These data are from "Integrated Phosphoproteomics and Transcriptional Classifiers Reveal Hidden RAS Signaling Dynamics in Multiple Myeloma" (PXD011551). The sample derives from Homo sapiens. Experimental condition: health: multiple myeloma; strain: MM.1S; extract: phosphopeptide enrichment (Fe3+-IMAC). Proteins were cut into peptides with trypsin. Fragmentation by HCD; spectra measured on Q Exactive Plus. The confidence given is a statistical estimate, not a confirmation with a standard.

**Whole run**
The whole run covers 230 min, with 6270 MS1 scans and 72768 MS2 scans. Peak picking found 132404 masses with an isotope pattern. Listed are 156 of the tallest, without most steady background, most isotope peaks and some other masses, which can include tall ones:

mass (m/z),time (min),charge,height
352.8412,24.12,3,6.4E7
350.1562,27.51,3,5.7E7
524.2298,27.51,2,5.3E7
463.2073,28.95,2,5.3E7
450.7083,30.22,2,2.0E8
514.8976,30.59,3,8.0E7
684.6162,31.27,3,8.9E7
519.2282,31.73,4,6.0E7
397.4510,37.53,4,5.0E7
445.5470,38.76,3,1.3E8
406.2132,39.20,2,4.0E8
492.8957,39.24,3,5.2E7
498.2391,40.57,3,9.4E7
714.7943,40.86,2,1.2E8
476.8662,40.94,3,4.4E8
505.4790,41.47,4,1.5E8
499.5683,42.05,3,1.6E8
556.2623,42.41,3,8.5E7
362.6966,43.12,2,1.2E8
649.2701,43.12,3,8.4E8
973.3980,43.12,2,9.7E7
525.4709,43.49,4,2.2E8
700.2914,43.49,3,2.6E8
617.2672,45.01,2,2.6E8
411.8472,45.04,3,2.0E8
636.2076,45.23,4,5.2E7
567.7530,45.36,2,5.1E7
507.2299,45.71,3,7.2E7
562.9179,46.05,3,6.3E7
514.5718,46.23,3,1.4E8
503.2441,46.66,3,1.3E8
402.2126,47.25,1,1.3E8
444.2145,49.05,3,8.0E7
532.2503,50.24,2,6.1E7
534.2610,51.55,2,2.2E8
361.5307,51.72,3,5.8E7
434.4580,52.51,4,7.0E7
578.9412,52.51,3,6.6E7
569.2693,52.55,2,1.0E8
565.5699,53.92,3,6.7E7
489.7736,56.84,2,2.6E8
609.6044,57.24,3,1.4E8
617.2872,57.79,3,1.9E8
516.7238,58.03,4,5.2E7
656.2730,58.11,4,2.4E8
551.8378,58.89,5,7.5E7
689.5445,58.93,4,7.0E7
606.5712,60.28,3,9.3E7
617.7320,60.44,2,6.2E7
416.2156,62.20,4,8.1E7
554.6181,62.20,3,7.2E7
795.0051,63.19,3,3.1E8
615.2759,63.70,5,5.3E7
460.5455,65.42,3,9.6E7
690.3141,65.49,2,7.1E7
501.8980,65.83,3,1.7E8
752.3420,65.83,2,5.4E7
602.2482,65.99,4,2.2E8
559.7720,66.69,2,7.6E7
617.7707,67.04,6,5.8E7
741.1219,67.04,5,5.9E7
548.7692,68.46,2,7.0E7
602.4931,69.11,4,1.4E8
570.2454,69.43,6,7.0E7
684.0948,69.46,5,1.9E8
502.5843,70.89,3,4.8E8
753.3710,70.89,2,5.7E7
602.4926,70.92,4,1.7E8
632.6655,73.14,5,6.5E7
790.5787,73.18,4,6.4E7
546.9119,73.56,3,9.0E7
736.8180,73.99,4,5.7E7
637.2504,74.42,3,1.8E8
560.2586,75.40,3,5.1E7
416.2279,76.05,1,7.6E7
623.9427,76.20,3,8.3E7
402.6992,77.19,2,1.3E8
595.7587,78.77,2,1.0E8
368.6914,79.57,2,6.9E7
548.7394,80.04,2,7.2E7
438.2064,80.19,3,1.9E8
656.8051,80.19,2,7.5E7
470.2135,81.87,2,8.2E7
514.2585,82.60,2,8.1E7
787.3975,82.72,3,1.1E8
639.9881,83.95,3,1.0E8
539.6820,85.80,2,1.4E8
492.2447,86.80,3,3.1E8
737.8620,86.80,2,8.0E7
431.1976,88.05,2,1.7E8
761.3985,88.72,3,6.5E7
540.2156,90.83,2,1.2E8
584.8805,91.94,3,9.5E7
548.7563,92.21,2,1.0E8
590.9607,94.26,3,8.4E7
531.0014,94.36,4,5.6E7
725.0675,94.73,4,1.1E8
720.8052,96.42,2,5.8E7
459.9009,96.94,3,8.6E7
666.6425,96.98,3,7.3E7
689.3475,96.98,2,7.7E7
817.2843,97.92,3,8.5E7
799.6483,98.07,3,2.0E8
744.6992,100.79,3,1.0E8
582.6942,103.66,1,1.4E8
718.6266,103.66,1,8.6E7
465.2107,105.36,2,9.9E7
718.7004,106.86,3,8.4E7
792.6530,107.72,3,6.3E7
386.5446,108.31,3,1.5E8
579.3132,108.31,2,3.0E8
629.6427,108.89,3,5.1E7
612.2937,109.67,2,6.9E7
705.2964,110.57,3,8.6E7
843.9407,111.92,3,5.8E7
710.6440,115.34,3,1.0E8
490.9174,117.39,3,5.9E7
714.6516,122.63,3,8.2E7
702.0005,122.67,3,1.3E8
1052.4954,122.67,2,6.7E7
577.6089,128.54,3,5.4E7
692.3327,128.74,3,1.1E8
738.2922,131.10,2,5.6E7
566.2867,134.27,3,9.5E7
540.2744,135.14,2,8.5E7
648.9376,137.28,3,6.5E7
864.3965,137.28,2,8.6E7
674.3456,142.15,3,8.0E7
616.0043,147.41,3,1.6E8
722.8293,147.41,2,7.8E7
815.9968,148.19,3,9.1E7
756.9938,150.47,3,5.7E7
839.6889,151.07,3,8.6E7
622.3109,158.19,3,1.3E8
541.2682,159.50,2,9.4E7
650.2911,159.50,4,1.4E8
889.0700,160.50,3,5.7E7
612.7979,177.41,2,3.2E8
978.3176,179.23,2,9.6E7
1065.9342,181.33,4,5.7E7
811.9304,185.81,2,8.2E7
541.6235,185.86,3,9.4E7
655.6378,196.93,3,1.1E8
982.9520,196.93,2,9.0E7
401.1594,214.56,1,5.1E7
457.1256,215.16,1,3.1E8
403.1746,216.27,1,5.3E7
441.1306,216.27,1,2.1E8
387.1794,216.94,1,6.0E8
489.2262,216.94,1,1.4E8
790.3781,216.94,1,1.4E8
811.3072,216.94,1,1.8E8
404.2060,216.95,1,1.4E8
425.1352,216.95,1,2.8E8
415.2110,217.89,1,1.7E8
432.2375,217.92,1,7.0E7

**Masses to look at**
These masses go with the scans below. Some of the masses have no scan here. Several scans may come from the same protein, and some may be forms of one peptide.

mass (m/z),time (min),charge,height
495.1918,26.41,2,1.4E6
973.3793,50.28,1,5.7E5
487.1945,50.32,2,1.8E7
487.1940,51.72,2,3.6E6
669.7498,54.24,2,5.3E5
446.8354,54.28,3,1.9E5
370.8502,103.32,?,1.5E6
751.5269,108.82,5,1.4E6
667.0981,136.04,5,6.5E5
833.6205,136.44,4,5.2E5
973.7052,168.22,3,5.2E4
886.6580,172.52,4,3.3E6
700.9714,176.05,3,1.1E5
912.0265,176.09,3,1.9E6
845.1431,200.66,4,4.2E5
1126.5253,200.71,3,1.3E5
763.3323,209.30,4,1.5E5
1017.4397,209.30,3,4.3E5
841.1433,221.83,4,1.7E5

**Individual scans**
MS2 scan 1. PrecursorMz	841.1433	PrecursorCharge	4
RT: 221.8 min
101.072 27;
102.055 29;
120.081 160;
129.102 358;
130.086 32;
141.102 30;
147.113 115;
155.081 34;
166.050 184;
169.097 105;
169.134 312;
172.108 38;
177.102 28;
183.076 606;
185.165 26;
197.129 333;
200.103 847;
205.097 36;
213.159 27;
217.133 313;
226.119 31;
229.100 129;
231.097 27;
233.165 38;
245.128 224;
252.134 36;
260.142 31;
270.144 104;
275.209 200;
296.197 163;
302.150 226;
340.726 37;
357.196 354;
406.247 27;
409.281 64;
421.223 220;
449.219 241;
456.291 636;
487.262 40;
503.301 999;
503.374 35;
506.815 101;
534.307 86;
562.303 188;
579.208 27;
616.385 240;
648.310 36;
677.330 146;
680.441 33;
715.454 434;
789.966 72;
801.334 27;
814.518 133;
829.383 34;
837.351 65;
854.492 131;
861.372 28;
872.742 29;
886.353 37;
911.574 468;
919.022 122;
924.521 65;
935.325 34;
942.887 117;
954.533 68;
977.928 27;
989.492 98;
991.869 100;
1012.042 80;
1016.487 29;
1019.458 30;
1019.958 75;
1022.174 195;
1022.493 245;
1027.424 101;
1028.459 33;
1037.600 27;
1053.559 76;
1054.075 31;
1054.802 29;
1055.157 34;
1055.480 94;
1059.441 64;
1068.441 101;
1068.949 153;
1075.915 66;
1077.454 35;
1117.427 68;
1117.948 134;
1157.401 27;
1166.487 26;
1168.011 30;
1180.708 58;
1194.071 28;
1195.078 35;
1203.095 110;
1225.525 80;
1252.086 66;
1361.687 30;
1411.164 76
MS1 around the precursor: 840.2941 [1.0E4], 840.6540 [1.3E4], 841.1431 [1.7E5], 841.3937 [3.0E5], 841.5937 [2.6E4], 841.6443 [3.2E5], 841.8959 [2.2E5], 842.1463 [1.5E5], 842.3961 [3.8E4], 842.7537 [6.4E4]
Matched peaks: [(147.113, "y1 +K"), (275.209, "y2 +K"), (406.247, "y3 +M"), (503.301, "y4 +P"), (616.385, "y5 +I"), (715.454, "y6 +V"), (814.518, "y7 +V"), (911.574, "y8 +P"), (456.291, "y8^2"), (506.815, "y9^2 +T"), (1180.708, "y11 +PA"), (789.966, "y14^2 +ERI"), (854.492, "y15^2 +E"), (919.022, "y16^2 +E"), (954.533, "y17^2 +A"), (1012.042, "y18^2 +D"), (829.383, "y21^3 +S[Phospho]DT[Phospho]"), (200.103, "b2 +AQ"), (648.310, "b6"), (129.102, "y1-H2O"), (130.086, "y1-NH3"), (1053.559, "y19-H3PO4^2"), (1252.086, "y22-H3PO4^2"), (183.076, "b2-NH3"), (1225.525, "b22-H3PO4^2"), (172.108, "a2"), (141.102, "int(PA-CO)"), (169.097, "int(PA)"), (169.134, "int(PV-CO)"), (177.102, "int(FG-CO)"), (185.165, "int(VI-CO)"), (197.129, "int(PV)"), (205.097, "int(FG)"), (213.159, "int(VI)"), (217.133, "int(PF-CO)"), (226.119, "int(QP)"), (229.100, "int(PM)"), (245.128, "int(PF)"), (252.134, "int(PAT-H2O)"), (260.142, "int(MK)"), (270.144, "int(PAT)"), (296.197, "int(PVV)"), (302.150, "int(PFG)"), (357.196, "int(PMK)"), (409.281, "int(PVVI)"), (449.219, "int(PFGF)"), (562.303, "int(PFGFI)"), (677.330, "int(PFGFID)"), (101.072, "imm. Q"), (102.055, "imm. E"), (120.081, "imm. F")]
Candidate sequences: {"AQPFGFIDS[Phospho]DT[Phospho]DAEEERIPATPVVIPMKK": 0.99}
From: Mediator of DNA damage checkpoint protein 1 (MDC1, Q14676)

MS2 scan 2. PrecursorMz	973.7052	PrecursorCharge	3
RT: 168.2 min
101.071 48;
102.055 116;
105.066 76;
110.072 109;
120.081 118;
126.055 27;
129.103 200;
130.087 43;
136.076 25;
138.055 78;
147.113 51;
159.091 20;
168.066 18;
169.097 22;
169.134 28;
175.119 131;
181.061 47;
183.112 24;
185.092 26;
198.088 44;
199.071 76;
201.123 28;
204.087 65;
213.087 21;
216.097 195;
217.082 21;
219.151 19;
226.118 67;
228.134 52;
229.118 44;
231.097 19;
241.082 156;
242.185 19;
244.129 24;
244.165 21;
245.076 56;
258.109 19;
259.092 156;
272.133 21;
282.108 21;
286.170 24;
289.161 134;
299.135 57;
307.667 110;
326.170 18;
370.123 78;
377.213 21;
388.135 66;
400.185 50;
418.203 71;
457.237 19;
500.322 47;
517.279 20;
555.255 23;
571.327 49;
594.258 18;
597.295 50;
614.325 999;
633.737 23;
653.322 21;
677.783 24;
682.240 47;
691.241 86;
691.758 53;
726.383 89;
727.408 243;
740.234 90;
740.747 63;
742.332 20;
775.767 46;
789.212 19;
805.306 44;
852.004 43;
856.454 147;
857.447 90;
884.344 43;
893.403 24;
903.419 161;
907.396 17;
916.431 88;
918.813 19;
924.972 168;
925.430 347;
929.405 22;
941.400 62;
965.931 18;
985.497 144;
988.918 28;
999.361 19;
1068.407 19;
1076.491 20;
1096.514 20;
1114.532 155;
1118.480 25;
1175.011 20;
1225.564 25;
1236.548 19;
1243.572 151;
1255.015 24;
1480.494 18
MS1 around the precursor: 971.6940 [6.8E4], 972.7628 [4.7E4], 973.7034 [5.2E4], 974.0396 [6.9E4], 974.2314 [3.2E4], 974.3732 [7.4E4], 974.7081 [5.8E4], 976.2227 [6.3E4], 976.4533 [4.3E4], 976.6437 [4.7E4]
Matched peaks: [(175.119, "y1 +R"), (289.161, "y2 +N"), (418.203, "y3 +E"), (517.279, "y4 +V"), (614.325, "y5 +P"), (307.667, "y5^2"), (727.408, "y6 +L"), (856.454, "y7 +E"), (985.497, "y8 +E"), (1114.532, "y9 +E"), (1243.572, "y10 +E"), (216.097, "b2 +SQ"), (884.344, "b7"), (999.361, "b8 +D"), (789.212, "b12^2"), (272.133, "y2-NH3"), (597.295, "y5-NH3"), (1096.514, "y9-H2O"), (1225.564, "y10-H2O"), (198.088, "b2-H2O"), (199.071, "b2-NH3"), (299.135, "b3-H3PO4"), (400.185, "b4-H3PO4"), (1068.407, "b9-H3PO4"), (740.234, "b12-H3PO4^2"), (918.813, "b15-H3PO4^2"), (201.123, "int(VE-CO)"), (213.087, "int(TE-H2O)"), (229.118, "int(VE)"), (231.097, "int(TE)"), (241.082, "int(EE-H2O)"), (259.092, "int(EE)"), (326.170, "int(PVE)"), (370.123, "int(EEE-H2O)"), (388.135, "int(EEE)"), (101.071, "imm. Q"), (102.055, "imm. E")]
Candidate sequences: {"SQT[Phospho]TTERDS[Phospho]DT[Phospho]DVEEEELPVENR": 0.35, "SQTT[Phospho]TERDS[Phospho]DT[Phospho]DVEEEELPVENR": 0.20, "SQTTT[Phospho]ERDS[Phospho]DT[Phospho]DVEEEELPVENR": 0.15, "SQT[Phospho]TT[Phospho]ERDSDT[Phospho]DVEEEELPVENR": 0.10, "another sequence or form": 0.20}
From: Mediator of DNA damage checkpoint protein 1 (MDC1, Q14676), if the peptide is right

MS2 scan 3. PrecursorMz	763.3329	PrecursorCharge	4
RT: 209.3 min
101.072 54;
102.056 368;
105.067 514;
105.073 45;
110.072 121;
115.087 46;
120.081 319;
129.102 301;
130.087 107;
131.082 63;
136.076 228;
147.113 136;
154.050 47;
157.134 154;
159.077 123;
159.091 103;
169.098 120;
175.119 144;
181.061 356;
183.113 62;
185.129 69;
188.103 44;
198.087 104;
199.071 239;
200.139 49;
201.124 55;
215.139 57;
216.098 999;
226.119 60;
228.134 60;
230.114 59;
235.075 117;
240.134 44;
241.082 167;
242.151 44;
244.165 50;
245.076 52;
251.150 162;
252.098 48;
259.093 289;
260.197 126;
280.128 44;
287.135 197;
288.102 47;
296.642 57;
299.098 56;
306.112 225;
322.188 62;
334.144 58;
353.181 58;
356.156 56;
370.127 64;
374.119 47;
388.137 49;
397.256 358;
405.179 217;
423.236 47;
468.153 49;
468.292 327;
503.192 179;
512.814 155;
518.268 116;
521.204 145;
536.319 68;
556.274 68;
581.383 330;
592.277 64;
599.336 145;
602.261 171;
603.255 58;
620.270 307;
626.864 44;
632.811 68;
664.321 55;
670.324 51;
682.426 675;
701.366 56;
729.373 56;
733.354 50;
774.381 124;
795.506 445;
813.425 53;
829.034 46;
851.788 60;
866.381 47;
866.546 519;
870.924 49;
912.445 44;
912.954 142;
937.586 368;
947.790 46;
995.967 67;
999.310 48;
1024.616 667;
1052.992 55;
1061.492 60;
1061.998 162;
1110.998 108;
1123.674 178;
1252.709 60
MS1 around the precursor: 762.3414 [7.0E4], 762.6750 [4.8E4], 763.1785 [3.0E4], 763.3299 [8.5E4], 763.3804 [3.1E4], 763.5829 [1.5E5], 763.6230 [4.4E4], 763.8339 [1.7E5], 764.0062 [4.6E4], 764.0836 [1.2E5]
Matched peaks: [(147.113, "y1 +K"), (260.197, "y2 +L"), (397.256, "y3 +H"), (468.292, "y4 +A"), (581.383, "y5 +L"), (682.426, "y6 +T"), (795.506, "y7 +L"), (866.546, "y8 +A"), (937.586, "y9 +A"), (1024.616, "y10 +S"), (512.814, "y10^2"), (1123.674, "y11 +V"), (626.864, "y12^2 +E"), (813.425, "y15^2 +DEE"), (216.098, "b2 +SQ"), (287.135, "b3 +A"), (521.204, "b5 +SM[Oxidation]"), (620.270, "b6 +V"), (733.354, "b7 +I"), (129.102, "y1-H2O"), (130.087, "y1-NH3"), (198.087, "b2-H2O"), (199.071, "b2-NH3"), (356.156, "b4-H2O"), (503.192, "b5-H2O"), (556.274, "b6-CH4SO"), (602.261, "b6-H2O"), (188.103, "a2"), (592.277, "a6"), (131.082, "int(AS-CO)"), (157.134, "int(AL-CO)"), (159.077, "int(AS)"), (185.129, "int(AL)"), (200.139, "int(IN-CO)"), (215.139, "int(LT)"), (228.134, "int(IN)"), (230.114, "int(SAA)"), (235.075, "int(SM[Oxidation])"), (241.082, "int(EE-H2O)"), (245.076, "int(DE)"), (251.150, "int(HL)"), (259.093, "int(EE)"), (288.102, "int(ASM[Oxidation]-H2O)"), (306.112, "int(ASM[Oxidation])"), (322.188, "int(LAH)"), (334.144, "int(SM[Oxidation]V)"), (370.127, "int(EEE-H2O)"), (374.119, "int(DEE)"), (388.137, "int(EEE)"), (405.179, "int(ASM[Oxidation]V)"), (423.236, "int(TLAH)"), (101.072, "imm. Q"), (102.056, "imm. E"), (110.072, "imm. H")]
Candidate sequences: {"SQASM[Oxidation]VINS[Phospho]DT[Phospho]DDEEEVSAALTLAHLK": 0.99}
From: Mediator of DNA damage checkpoint protein 1 (MDC1, Q14676)

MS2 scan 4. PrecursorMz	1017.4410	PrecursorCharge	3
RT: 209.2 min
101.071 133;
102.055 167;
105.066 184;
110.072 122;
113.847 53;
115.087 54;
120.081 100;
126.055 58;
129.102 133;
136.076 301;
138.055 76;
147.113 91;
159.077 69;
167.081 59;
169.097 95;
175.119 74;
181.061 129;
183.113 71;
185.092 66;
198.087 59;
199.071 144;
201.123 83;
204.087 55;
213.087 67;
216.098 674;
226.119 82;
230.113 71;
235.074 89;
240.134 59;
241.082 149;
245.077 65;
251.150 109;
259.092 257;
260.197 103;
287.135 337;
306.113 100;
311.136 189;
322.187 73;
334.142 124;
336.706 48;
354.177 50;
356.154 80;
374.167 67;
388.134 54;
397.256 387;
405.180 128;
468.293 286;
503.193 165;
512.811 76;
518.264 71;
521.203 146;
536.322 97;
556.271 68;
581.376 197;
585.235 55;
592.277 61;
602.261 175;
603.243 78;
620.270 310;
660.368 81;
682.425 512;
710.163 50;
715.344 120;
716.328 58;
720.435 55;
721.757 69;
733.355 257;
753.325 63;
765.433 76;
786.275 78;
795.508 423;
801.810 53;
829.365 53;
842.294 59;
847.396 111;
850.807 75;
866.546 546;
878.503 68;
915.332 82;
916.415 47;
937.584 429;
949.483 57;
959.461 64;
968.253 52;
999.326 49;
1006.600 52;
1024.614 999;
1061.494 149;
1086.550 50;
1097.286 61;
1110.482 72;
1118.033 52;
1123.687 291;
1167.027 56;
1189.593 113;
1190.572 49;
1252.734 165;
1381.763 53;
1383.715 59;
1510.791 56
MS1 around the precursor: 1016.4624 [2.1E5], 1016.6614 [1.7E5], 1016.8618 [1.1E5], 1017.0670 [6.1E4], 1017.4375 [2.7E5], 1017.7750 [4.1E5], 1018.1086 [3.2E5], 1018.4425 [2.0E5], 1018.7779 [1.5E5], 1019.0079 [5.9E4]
The same neutral mass as scan 3, at another charge and at about the same time. Recurring here: scan 3's y5, y6, y7, y8, y9, y10, y10^2 and y11.
Matched peaks: [(147.113, "y1 +K"), (260.197, "y2 +L"), (397.256, "y3 +H"), (468.293, "y4 +A"), (581.376, "y5 +L"), (682.425, "y6 +T"), (795.508, "y7 +L"), (866.546, "y8 +A"), (937.584, "y9 +A"), (1024.614, "y10 +S"), (512.811, "y10^2"), (1123.687, "y11 +V"), (1252.734, "y12 +E"), (1381.763, "y13 +E"), (216.098, "b2 +SQ"), (287.135, "b3 +A"), (374.167, "b4 +S"), (521.203, "b5 +M[Oxidation]"), (620.270, "b6 +V"), (733.355, "b7 +I"), (847.396, "b8 +N"), (129.102, "y1-H2O"), (1006.600, "y10-H2O"), (1110.482, "y20-H3PO4^2"), (1167.027, "y21-H3PO4^2"), (198.087, "b2-H2O"), (199.071, "b2-NH3"), (356.154, "b4-H2O"), (503.193, "b5-H2O"), (556.271, "b6-CH4SO"), (602.261, "b6-H2O"), (603.243, "b6-NH3"), (715.344, "b7-H2O"), (716.328, "b7-NH3"), (916.415, "b9-H3PO4"), (592.277, "a6"), (159.077, "int(AS)"), (230.113, "int(SAA)"), (235.074, "int(SM[Oxidation])"), (241.082, "int(EE-H2O)"), (245.077, "int(DE)"), (251.150, "int(HL)"), (259.092, "int(EE)"), (306.113, "int(ASM[Oxidation])"), (322.187, "int(LAH)"), (334.142, "int(SM[Oxidation]V)"), (388.134, "int(EEE)"), (405.180, "int(ASM[Oxidation]V)"), (101.071, "imm. Q"), (102.055, "imm. E"), (110.072, "imm. H")]
Candidate sequences: {"SQASM[Oxidation]VINS[Phospho]DT[Phospho]DDEEEVSAALTLAHLK": 0.99}
From: Mediator of DNA damage checkpoint protein 1 (MDC1, Q14676)

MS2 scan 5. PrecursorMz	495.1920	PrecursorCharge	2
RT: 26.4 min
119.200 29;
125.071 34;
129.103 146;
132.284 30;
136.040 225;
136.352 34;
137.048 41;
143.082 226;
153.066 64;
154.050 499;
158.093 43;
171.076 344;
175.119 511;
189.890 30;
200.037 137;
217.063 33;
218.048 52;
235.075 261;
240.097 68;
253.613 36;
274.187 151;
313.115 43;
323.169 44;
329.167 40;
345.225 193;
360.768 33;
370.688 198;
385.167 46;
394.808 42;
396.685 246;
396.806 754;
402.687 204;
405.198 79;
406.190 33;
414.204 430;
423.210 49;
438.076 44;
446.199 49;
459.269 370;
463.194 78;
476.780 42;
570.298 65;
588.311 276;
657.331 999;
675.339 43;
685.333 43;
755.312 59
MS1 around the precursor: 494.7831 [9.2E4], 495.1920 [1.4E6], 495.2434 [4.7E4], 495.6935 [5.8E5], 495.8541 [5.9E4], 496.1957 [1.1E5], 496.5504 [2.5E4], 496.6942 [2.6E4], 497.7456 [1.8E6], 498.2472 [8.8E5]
Matched peaks: [(175.119, "y1 +R"), (274.187, "y2 +V"), (345.225, "y3 +A"), (459.269, "y4 +N"), (588.311, "y5 +E"), (755.312, "y6 +S[Phospho]"), (235.075, "b2 +SM[Oxidation]"), (158.093, "y1-NH3"), (570.298, "y5-H2O"), (657.331, "y6-H3PO4"), (329.167, "y6-H3PO4^2"), (402.687, "y7-H3PO4^2"), (171.076, "b2-CH4SO"), (217.063, "b2-H2O"), (446.199, "p-H3PO4^2"), (463.194, "p-CH4SO^2")]
Candidate sequences: {"SM[Oxidation]S[Phospho]ENAVR": 0.99}
From: Mitochondrial fission factor (MFF, Q9GZY8)

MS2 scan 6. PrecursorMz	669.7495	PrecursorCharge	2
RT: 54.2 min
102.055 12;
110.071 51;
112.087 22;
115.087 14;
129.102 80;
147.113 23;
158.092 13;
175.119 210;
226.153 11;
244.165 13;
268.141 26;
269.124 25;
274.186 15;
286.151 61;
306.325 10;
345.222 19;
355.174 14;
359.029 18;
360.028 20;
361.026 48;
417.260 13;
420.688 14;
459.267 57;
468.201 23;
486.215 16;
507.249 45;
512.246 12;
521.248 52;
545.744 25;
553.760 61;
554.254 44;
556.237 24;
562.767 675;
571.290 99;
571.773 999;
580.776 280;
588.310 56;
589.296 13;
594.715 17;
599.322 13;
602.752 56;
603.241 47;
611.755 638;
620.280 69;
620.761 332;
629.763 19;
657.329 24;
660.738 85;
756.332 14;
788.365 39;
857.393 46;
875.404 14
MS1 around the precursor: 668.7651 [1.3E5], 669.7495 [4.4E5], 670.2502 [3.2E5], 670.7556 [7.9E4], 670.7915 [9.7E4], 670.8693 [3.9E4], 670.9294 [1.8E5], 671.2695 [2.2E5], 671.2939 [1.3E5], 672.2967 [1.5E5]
Relative to scan 5, this peptide measures about 349.12 Da heavier. The peaks in common include scan 5's y1, y2, y3, y4 and y5.
Matched peaks: [(175.119, "y1 +R"), (274.186, "y2 +V"), (345.222, "y3 +A"), (459.267, "y4 +N"), (588.310, "y5 +E"), (286.151, "b2 +ER"), (158.092, "y1-NH3"), (657.329, "y6-H3PO4"), (788.365, "y7-H3PO4"), (556.237, "y9-H3PO4^2"), (268.141, "b2-H2O"), (269.124, "b2-NH3"), (355.174, "b3-H3PO4"), (486.215, "b4-H3PO4"), (102.055, "a1"), (620.761, "p-H3PO4^2"), (660.738, "p-H2O^2"), (112.087, "imm. R-NH3")]
Candidate sequences: {"ERS[Phospho]MS[Phospho]ENAVR": 0.99}
From: Mitochondrial fission factor (MFF, Q9GZY8)

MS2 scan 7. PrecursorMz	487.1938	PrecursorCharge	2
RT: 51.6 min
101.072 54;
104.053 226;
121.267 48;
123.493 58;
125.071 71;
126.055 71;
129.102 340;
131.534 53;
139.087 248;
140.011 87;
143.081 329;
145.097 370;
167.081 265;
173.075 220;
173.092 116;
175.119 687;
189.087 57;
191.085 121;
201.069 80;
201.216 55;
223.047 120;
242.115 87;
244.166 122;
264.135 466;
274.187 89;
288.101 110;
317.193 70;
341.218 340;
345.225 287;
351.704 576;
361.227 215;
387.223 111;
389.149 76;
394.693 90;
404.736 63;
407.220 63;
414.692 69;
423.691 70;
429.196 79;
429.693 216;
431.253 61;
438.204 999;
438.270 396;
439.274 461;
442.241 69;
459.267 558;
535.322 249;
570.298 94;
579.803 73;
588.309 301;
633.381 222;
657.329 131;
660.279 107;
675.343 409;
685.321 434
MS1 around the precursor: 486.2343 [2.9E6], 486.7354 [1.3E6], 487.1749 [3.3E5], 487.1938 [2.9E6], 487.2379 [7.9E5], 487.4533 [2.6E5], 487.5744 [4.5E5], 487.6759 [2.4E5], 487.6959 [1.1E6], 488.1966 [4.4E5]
Compared with scan 5, this peptide measures about 16.00 Da lighter. Shared peaks include scan 5's y1, y2, y3, y4 and y5.
Matched peaks: [(175.119, "y1 +R"), (274.187, "y2 +V"), (345.225, "y3 +A"), (459.267, "y4 +N"), (588.309, "y5 +E"), (675.343, "y6 +S"), (442.241, "y4-NH3"), (570.298, "y5-H2O"), (657.329, "y6-H2O"), (394.693, "y7-H2O^2"), (201.069, "b2-H3PO4"), (288.101, "b3-H3PO4"), (140.011, "a1"), (438.204, "p-H3PO4^2"), (104.053, "imm. M")]
Candidate sequences: {"S[Phospho]MSENAVR": 0.99}
From: Mitochondrial fission factor (MFF, Q9GZY8)

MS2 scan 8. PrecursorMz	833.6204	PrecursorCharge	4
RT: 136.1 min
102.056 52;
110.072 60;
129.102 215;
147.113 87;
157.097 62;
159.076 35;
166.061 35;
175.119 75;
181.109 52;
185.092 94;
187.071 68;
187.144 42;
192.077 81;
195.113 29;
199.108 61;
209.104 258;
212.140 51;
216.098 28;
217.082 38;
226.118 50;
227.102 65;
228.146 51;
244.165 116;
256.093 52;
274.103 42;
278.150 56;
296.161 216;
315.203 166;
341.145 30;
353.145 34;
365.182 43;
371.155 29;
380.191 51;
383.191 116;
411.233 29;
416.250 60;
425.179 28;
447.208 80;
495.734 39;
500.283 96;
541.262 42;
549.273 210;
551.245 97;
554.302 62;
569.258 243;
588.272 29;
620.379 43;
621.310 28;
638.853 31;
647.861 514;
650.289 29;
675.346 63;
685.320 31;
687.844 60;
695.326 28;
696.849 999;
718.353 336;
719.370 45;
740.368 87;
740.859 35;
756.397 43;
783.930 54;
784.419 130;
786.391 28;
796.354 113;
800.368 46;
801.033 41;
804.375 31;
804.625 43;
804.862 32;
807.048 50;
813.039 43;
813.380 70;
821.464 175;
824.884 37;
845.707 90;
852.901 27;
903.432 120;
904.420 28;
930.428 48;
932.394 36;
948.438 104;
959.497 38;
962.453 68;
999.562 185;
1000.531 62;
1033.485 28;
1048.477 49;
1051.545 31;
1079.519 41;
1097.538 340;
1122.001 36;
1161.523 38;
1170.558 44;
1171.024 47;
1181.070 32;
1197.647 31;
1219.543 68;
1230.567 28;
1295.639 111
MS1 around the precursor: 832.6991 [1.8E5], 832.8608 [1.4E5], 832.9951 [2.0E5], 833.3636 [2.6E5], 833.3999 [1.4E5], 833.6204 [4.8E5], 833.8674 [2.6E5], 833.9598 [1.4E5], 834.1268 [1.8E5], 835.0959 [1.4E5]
Matched peaks: [(175.119, "y1 +R"), (554.302, "y4 +HLE"), (821.464, "y7 +PGI"), (411.233, "y7^2"), (695.326, "y12^2"), (852.901, "y15^2 +SVE"), (1171.024, "y21^2"), (1219.543, "y22^2 +P"), (845.707, "y23^3 +P"), (209.104, "b2 +AH"), (425.179, "b4 +SE"), (185.092, "b5^3 +K"), (796.354, "b7 +DQ"), (447.208, "b8^2 +P"), (495.734, "b9^2 +P"), (800.368, "y14-H2O^2"), (962.453, "y18-H3PO4^2"), (1048.477, "y20-H3PO4^2"), (1122.001, "y21-H3PO4^2"), (1170.558, "y22-H3PO4^2"), (650.289, "b6-H2O"), (181.109, "a2"), (102.056, "imm. E"), (110.072, "imm. H")]
Candidate sequences: {"AHSEKDQPPFGDSDDSVEADKSS[Phospho]PGIHLER selected as M+1": 0.70, "AHSEKDQPPFGDSDDSVEADKS[Phospho]SPGIHLER selected as M+1": 0.15, "another sequence or form": 0.15}
From: Mediator of DNA damage checkpoint protein 1 (MDC1, Q14676)

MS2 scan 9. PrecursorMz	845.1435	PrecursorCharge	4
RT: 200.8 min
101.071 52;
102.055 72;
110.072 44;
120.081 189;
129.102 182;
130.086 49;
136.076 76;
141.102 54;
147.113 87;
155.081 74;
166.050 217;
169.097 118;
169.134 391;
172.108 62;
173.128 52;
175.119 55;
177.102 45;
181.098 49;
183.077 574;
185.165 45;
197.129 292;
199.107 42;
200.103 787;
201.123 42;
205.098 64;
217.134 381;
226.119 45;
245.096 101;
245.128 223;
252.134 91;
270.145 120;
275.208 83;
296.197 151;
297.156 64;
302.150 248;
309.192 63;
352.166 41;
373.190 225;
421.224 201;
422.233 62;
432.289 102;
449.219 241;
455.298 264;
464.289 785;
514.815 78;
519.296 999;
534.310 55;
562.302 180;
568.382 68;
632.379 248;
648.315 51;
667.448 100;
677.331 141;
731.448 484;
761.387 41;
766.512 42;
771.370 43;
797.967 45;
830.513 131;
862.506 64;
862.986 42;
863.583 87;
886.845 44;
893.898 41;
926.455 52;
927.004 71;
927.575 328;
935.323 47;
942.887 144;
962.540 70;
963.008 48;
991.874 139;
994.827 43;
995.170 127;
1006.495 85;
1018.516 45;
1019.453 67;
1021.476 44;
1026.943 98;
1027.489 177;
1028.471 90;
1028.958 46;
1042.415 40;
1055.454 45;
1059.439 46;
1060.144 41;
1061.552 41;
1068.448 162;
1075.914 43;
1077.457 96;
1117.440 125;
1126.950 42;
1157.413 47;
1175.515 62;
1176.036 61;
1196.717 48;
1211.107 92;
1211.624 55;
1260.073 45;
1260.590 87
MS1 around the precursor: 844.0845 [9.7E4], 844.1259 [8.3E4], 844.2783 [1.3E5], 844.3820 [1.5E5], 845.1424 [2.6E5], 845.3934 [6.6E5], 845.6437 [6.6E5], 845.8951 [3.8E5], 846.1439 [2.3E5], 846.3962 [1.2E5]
Relative to scan 1, the neutral mass is about 16.00 Da heavier. The peaks in common include scan 1's b2, b6, y1 and y2. Moved by the same mass: scan 1's y4 to 519.296, y5 to 632.379, y6 to 731.448, y7 to 830.513, y8 to 927.575.
Matched peaks: [(147.113, "y1 +K"), (275.208, "y2 +K"), (519.296, "y4 +PM[Oxidation]"), (632.379, "y5 +I"), (731.448, "y6 +V"), (830.513, "y7 +V"), (927.575, "y8 +P"), (464.289, "y8^2"), (514.815, "y9^2 +T"), (1196.717, "y11 +PA"), (797.967, "y14^2 +ERI"), (862.506, "y15^2 +E"), (927.004, "y16^2 +E"), (962.540, "y17^2 +A"), (1060.144, "y27^3"), (200.103, "b2 +AQ"), (297.156, "b3 +P"), (648.315, "b6 +FGF"), (761.387, "b7 +I"), (129.102, "y1-H2O"), (130.086, "y1-NH3"), (455.298, "y4-CH4SO"), (568.382, "y5-CH4SO"), (667.448, "y6-CH4SO"), (432.289, "y8-CH4SO^2"), (1061.552, "y19-H3PO4^2"), (1260.073, "y22-H3PO4^2"), (183.077, "b2-NH3"), (172.108, "a2"), (141.102, "int(PA-CO)"), (169.097, "int(PA)"), (169.134, "int(PV-CO)"), (177.102, "int(FG-CO)"), (181.098, "int(TP-H2O)"), (197.129, "int(PV)"), (199.107, "int(TP)"), (205.098, "int(FG)"), (217.134, "int(PF-CO)"), (226.119, "int(QP)"), (245.096, "int(PM[Oxidation])"), (245.128, "int(PF)"), (252.134, "int(PAT-H2O)"), (270.145, "int(PAT)"), (296.197, "int(PVV)"), (302.150, "int(PFG)"), (352.166, "int(FGF)"), (373.190, "int(QPF)"), (449.219, "int(PFGF)"), (562.302, "int(PFGFI)"), (677.331, "int(PFGFID)"), (101.071, "imm. Q"), (102.055, "imm. E"), (120.081, "imm. F")]
Candidate sequences: {"AQPFGFIDS[Phospho]DT[Phospho]DAEEERIPATPVVIPM[Oxidation]KK": 0.99}
From: Mediator of DNA damage checkpoint protein 1 (MDC1, Q14676)

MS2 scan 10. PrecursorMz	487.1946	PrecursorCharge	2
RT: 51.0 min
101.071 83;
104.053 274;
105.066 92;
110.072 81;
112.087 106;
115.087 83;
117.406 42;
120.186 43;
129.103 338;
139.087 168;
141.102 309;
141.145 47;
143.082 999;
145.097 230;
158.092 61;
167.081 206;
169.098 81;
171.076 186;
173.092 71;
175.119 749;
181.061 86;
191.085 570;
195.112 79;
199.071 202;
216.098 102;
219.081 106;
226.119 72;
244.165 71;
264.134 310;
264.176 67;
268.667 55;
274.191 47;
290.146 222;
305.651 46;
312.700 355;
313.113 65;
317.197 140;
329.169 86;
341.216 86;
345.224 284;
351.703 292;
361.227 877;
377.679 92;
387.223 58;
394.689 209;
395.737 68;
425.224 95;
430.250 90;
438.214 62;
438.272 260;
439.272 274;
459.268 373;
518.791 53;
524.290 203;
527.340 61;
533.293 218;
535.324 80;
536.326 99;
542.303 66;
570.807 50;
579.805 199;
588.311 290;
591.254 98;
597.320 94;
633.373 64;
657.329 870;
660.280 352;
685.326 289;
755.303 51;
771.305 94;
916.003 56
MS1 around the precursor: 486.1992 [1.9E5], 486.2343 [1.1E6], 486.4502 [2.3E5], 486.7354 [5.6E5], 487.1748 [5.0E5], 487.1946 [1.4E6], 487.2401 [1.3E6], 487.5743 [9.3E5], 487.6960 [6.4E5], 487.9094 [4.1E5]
The same precursor as scan 7. A modification may sit on another residue here, which would move the fragments between the two sites. Recurring here: scan 7's y1, y2, y3, y4 and y5.
Matched peaks: [(175.119, "y1 +R"), (274.191, "y2 +V"), (345.224, "y3 +A"), (459.268, "y4 +N"), (588.311, "y5 +E"), (755.303, "y6 +S[Phospho]"), (219.081, "b2 +SM"), (158.092, "y1-NH3"), (657.329, "y6-H3PO4"), (329.169, "y6-H3PO4^2"), (394.689, "y7-H3PO4^2"), (191.085, "a2"), (438.214, "p-H3PO4^2"), (104.053, "imm. M"), (112.087, "imm. R-NH3")]
Candidate sequences: {"SMS[Phospho]ENAVR": 0.99}
From: Mitochondrial fission factor (MFF, Q9GZY8)

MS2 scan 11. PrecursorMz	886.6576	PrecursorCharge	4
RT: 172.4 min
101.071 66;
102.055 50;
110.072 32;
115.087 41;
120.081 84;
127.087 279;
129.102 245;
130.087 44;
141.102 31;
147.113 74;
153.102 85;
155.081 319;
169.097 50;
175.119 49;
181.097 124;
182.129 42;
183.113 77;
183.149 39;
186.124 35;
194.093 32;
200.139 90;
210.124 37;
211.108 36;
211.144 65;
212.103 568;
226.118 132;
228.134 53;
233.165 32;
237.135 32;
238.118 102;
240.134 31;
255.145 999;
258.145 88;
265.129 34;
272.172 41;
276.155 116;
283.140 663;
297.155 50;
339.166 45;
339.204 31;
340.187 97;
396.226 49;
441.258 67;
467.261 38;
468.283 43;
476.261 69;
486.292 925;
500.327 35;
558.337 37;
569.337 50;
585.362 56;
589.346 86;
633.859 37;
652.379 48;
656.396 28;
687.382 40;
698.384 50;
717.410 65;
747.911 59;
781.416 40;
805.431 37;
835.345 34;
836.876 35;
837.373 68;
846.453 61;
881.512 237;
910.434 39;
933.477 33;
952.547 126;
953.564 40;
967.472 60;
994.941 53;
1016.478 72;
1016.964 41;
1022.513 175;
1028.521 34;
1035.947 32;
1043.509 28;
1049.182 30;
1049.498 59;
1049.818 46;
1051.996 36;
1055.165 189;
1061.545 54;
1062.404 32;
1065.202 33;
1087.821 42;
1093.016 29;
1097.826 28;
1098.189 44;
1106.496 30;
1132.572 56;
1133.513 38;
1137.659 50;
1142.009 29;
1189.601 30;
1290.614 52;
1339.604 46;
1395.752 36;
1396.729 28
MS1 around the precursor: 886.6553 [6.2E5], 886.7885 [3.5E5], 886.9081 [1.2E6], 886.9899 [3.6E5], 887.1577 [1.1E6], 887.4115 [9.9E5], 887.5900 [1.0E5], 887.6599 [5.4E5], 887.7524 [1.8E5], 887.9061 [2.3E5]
Matched peaks: [(147.113, "y1 +K"), (276.155, "y2 +E"), (486.292, "y4 +PL"), (585.362, "y5 +V"), (656.396, "y6 +A"), (881.512, "y8 +PQ"), (441.258, "y8^2"), (952.547, "y9 +A"), (1137.659, "y11 +GK"), (569.337, "y11^2"), (633.859, "y12^2 +E"), (1395.752, "y13 +E"), (698.384, "y13^2"), (747.911, "y14^2 +V"), (805.431, "y15^2 +D"), (1087.821, "y30^3"), (155.081, "b2 +GP"), (212.103, "b3 +G"), (283.140, "b4 +A"), (129.102, "y1-H2O"), (130.087, "y1-NH3"), (258.145, "y2-H2O"), (468.283, "y4-H2O"), (1016.478, "y19-H3PO4^2"), (1051.996, "y20-H3PO4^2"), (194.093, "b3-H2O"), (265.129, "b4-H2O"), (127.087, "a2"), (255.145, "a4"), (141.102, "int(AP-CO)"), (169.097, "int(AP)"), (183.149, "int(PL-CO)"), (186.124, "int(GK)"), (200.139, "int(KA)"), (211.144, "int(PL)"), (226.118, "int(PQ)"), (297.155, "int(APQ)"), (339.204, "int(APGL)"), (340.187, "int(PLE)"), (396.226, "int(PQAV)"), (476.261, "int(PGLAH)"), (589.346, "int(PGLAHL)"), (101.071, "imm. Q"), (102.055, "imm. E"), (110.072, "imm. H")]
Candidate sequences: {"GPGAPGLAHLQESQAGS[Phospho]DT[Phospho]DVEEGKAPQAVPLEK": 0.45, "GPGAPGLAHLQES[Phospho]QAGS[Phospho]DTDVEEGKAPQAVPLEK": 0.40, "GPGAPGLAHLQES[Phospho]QAGSDT[Phospho]DVEEGKAPQAVPLEK": 0.10}
From: Mediator of DNA damage checkpoint protein 1 (MDC1, Q14676)

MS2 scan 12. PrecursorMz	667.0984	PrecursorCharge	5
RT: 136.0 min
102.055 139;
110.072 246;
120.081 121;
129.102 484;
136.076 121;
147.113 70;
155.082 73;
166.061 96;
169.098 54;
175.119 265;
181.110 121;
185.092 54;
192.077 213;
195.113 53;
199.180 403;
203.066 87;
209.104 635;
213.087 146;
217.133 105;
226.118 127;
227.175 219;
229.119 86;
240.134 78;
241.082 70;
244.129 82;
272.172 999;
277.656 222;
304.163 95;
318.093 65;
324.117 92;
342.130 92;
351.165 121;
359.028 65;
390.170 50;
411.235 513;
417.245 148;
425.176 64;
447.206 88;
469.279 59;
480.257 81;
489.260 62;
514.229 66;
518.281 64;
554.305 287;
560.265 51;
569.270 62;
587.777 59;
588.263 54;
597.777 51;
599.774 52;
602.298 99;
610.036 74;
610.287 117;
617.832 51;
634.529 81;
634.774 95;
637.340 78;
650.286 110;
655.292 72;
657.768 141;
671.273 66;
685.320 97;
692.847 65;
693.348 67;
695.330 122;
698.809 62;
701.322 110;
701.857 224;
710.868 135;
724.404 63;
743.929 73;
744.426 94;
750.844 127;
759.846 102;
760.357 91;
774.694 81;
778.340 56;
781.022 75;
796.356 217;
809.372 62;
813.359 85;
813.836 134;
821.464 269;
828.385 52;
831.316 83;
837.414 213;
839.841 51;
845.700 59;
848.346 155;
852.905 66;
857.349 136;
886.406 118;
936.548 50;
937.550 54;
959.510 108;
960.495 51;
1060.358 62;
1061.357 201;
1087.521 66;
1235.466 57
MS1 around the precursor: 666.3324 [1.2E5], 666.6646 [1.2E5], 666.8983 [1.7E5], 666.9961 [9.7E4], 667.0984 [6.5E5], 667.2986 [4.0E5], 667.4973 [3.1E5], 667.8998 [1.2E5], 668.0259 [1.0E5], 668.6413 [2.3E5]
Matched peaks: [(175.119, "y1 +R"), (304.163, "y2 +E"), (417.245, "y3 +L"), (554.305, "y4 +H"), (277.656, "y4^2"), (724.404, "y6 +GI"), (821.464, "y7 +P"), (411.235, "y7^2"), (602.298, "y10^2 +KSS[Phospho]"), (695.330, "y12^2 +AD"), (759.846, "y13^2 +E"), (809.372, "y14^2 +V"), (852.905, "y15^2 +S"), (813.359, "y22^3"), (845.700, "y23^3 +P"), (209.104, "b2 +AH"), (425.176, "b4 +SE"), (796.356, "b7 +KDQ"), (447.206, "b8^2 +P"), (569.270, "b10^2 +PF"), (597.777, "b11^2 +G"), (655.292, "b12^2 +D"), (698.809, "b13^2 +S"), (813.836, "b15^2 +DD"), (857.349, "b16^2 +S"), (489.260, "y9-H3PO4^2"), (710.868, "y13-H3PO4^2"), (750.844, "y13-H2O^2"), (650.286, "b6-H2O"), (778.340, "b7-H2O"), (390.170, "b7-NH3^2"), (560.265, "b10-H2O^2"), (848.346, "b16-H2O^2"), (181.110, "a2"), (155.082, "int(PG)"), (195.113, "int(PP)"), (203.066, "int(DS)"), (226.118, "int(QP)"), (229.119, "int(VE)"), (244.129, "int(KD)"), (318.093, "int(DSD)"), (514.229, "int(PPFGD)"), (102.055, "imm. E"), (110.072, "imm. H"), (120.081, "imm. F")]
Candidate sequences: {"AHSEKDQPPFGDSDDSVEADKSS[Phospho]PGIHLER selected as M+1": 0.75, "AHSEKDQPPFGDSDDSVEADKS[Phospho]SPGIHLER selected as M+1": 0.25}
From: Mediator of DNA damage checkpoint protein 1 (MDC1, Q14676)

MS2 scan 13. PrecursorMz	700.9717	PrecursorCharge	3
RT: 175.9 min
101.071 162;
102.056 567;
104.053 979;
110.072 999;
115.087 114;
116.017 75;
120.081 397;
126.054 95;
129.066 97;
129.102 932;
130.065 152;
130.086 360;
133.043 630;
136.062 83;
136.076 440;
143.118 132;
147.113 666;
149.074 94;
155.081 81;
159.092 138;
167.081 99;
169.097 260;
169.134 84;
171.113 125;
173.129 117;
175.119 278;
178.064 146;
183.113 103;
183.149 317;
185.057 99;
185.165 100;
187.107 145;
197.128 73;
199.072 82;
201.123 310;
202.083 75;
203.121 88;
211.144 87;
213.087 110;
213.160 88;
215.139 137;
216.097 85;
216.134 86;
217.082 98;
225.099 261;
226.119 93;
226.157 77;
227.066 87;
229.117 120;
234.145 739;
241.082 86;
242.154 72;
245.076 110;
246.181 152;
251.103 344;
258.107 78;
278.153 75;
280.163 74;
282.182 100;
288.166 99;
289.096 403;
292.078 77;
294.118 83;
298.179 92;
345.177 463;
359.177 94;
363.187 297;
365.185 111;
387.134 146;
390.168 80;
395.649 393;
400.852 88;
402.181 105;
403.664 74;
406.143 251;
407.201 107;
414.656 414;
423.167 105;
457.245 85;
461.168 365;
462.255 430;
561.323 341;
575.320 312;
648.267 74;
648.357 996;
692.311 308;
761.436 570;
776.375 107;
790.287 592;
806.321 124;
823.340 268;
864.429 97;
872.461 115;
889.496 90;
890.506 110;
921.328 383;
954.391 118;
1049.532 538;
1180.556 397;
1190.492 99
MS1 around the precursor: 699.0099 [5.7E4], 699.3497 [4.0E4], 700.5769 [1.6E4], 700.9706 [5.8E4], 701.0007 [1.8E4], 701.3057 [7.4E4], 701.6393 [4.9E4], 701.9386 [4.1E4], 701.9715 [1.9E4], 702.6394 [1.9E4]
Matched peaks: [(147.113, "y1 +K"), (234.145, "y2 +S"), (363.187, "y3 +E"), (462.255, "y4 +V"), (561.323, "y5 +V"), (648.357, "y6 +S"), (761.436, "y7 +L"), (889.496, "y8 +Q"), (1049.532, "y9 +C[Carbamidomethyl]"), (1180.556, "y10 +M"), (225.099, "b2 +SH"), (790.287, "b7"), (395.649, "b7^2"), (921.328, "b8 +M"), (461.168, "b8^2"), (129.102, "y1-H2O"), (130.086, "y1-NH3"), (216.134, "y2-H2O"), (345.177, "y3-H2O"), (872.461, "y8-NH3"), (294.118, "b3-H3PO4"), (407.201, "b4-H3PO4"), (692.311, "b7-H3PO4"), (387.134, "b7-NH3^2"), (823.340, "b8-H3PO4"), (954.391, "b9-H3PO4"), (143.118, "int(LG-CO)"), (169.097, "int(SV-H2O)"), (171.113, "int(LG)"), (173.129, "int(LS-CO)"), (183.113, "int(LS-H2O)"), (187.107, "int(SV)"), (199.072, "int(ES-H2O)"), (201.123, "int(LS)"), (217.082, "int(ES)"), (229.117, "int(VE)"), (289.096, "int(C[Carbamidomethyl]Q)"), (292.078, "int(MC[Carbamidomethyl])"), (402.181, "int(C[Carbamidomethyl]QL)"), (101.071, "imm. Q"), (102.056, "imm. E"), (104.053, "imm. M"), (110.072, "imm. H"), (133.043, "imm. C(cam)")]
Candidate sequences: {"SHS[Phospho]LGNNMMC[Carbamidomethyl]QLSVVESK": 0.95}
From: Ras-specific guanine nucleotide-releasing factor RalGPS1 (RALGPS1, Q5JS13)

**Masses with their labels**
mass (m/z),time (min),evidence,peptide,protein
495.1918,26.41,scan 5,SM[Oxidation]S[Phospho]ENAVR,MFF
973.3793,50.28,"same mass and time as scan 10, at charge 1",SMS[Phospho]ENAVR,MFF
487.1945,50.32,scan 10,SMS[Phospho]ENAVR,MFF
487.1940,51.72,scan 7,S[Phospho]MSENAVR,MFF
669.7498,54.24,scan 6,ERS[Phospho]MS[Phospho]ENAVR,MFF
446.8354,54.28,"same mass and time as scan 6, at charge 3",ERS[Phospho]MS[Phospho]ENAVR,MFF
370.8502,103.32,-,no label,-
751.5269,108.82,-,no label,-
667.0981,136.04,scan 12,AHSEKDQPPFGDSDDSVEADKSS[Phospho]PGIHLER selected as M+1 (site uncertain),MDC1
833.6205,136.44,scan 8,AHSEKDQPPFGDSDDSVEADKSS[Phospho]PGIHLER selected as M+1 (site uncertain),MDC1
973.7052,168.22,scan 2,SQT[Phospho]TTERDS[Phospho]DT[Phospho]DVEEEELPVENR (only a guess),"MDC1, if the peptide is right"
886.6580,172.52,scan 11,GPGAPGLAHLQESQAGS[Phospho]DT[Phospho]DVEEGKAPQAVPLEK (site uncertain),MDC1
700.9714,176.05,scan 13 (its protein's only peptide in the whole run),SHS[Phospho]LGNNMMC[Carbamidomethyl]QLSVVESK,RALGPS1 (rests on one peptide)
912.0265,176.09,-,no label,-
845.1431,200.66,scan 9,AQPFGFIDS[Phospho]DT[Phospho]DAEEERIPATPVVIPM[Oxidation]KK,MDC1
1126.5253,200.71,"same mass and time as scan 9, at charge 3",AQPFGFIDS[Phospho]DT[Phospho]DAEEERIPATPVVIPM[Oxidation]KK,MDC1
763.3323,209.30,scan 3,SQASM[Oxidation]VINS[Phospho]DT[Phospho]DDEEEVSAALTLAHLK,MDC1
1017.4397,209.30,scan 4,SQASM[Oxidation]VINS[Phospho]DT[Phospho]DDEEEVSAALTLAHLK,MDC1
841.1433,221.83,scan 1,AQPFGFIDS[Phospho]DT[Phospho]DAEEERIPATPVVIPMKK,MDC1

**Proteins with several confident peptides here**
- Scans 1, 3, 4, 8, 9, 11 and 12: 4 peptides of Mediator of DNA damage checkpoint protein 1 (MDC1, Q14676). These scans cover residues 321-349, 360-420 and 483-512 of its 2089 residues. Scan 2 may belong here too.
- Scans 5, 6, 7 and 10: 2 peptides of Mitochondrial fission factor (MFF, Q9GZY8). These scans cover residues 153-162 of its 342 residues.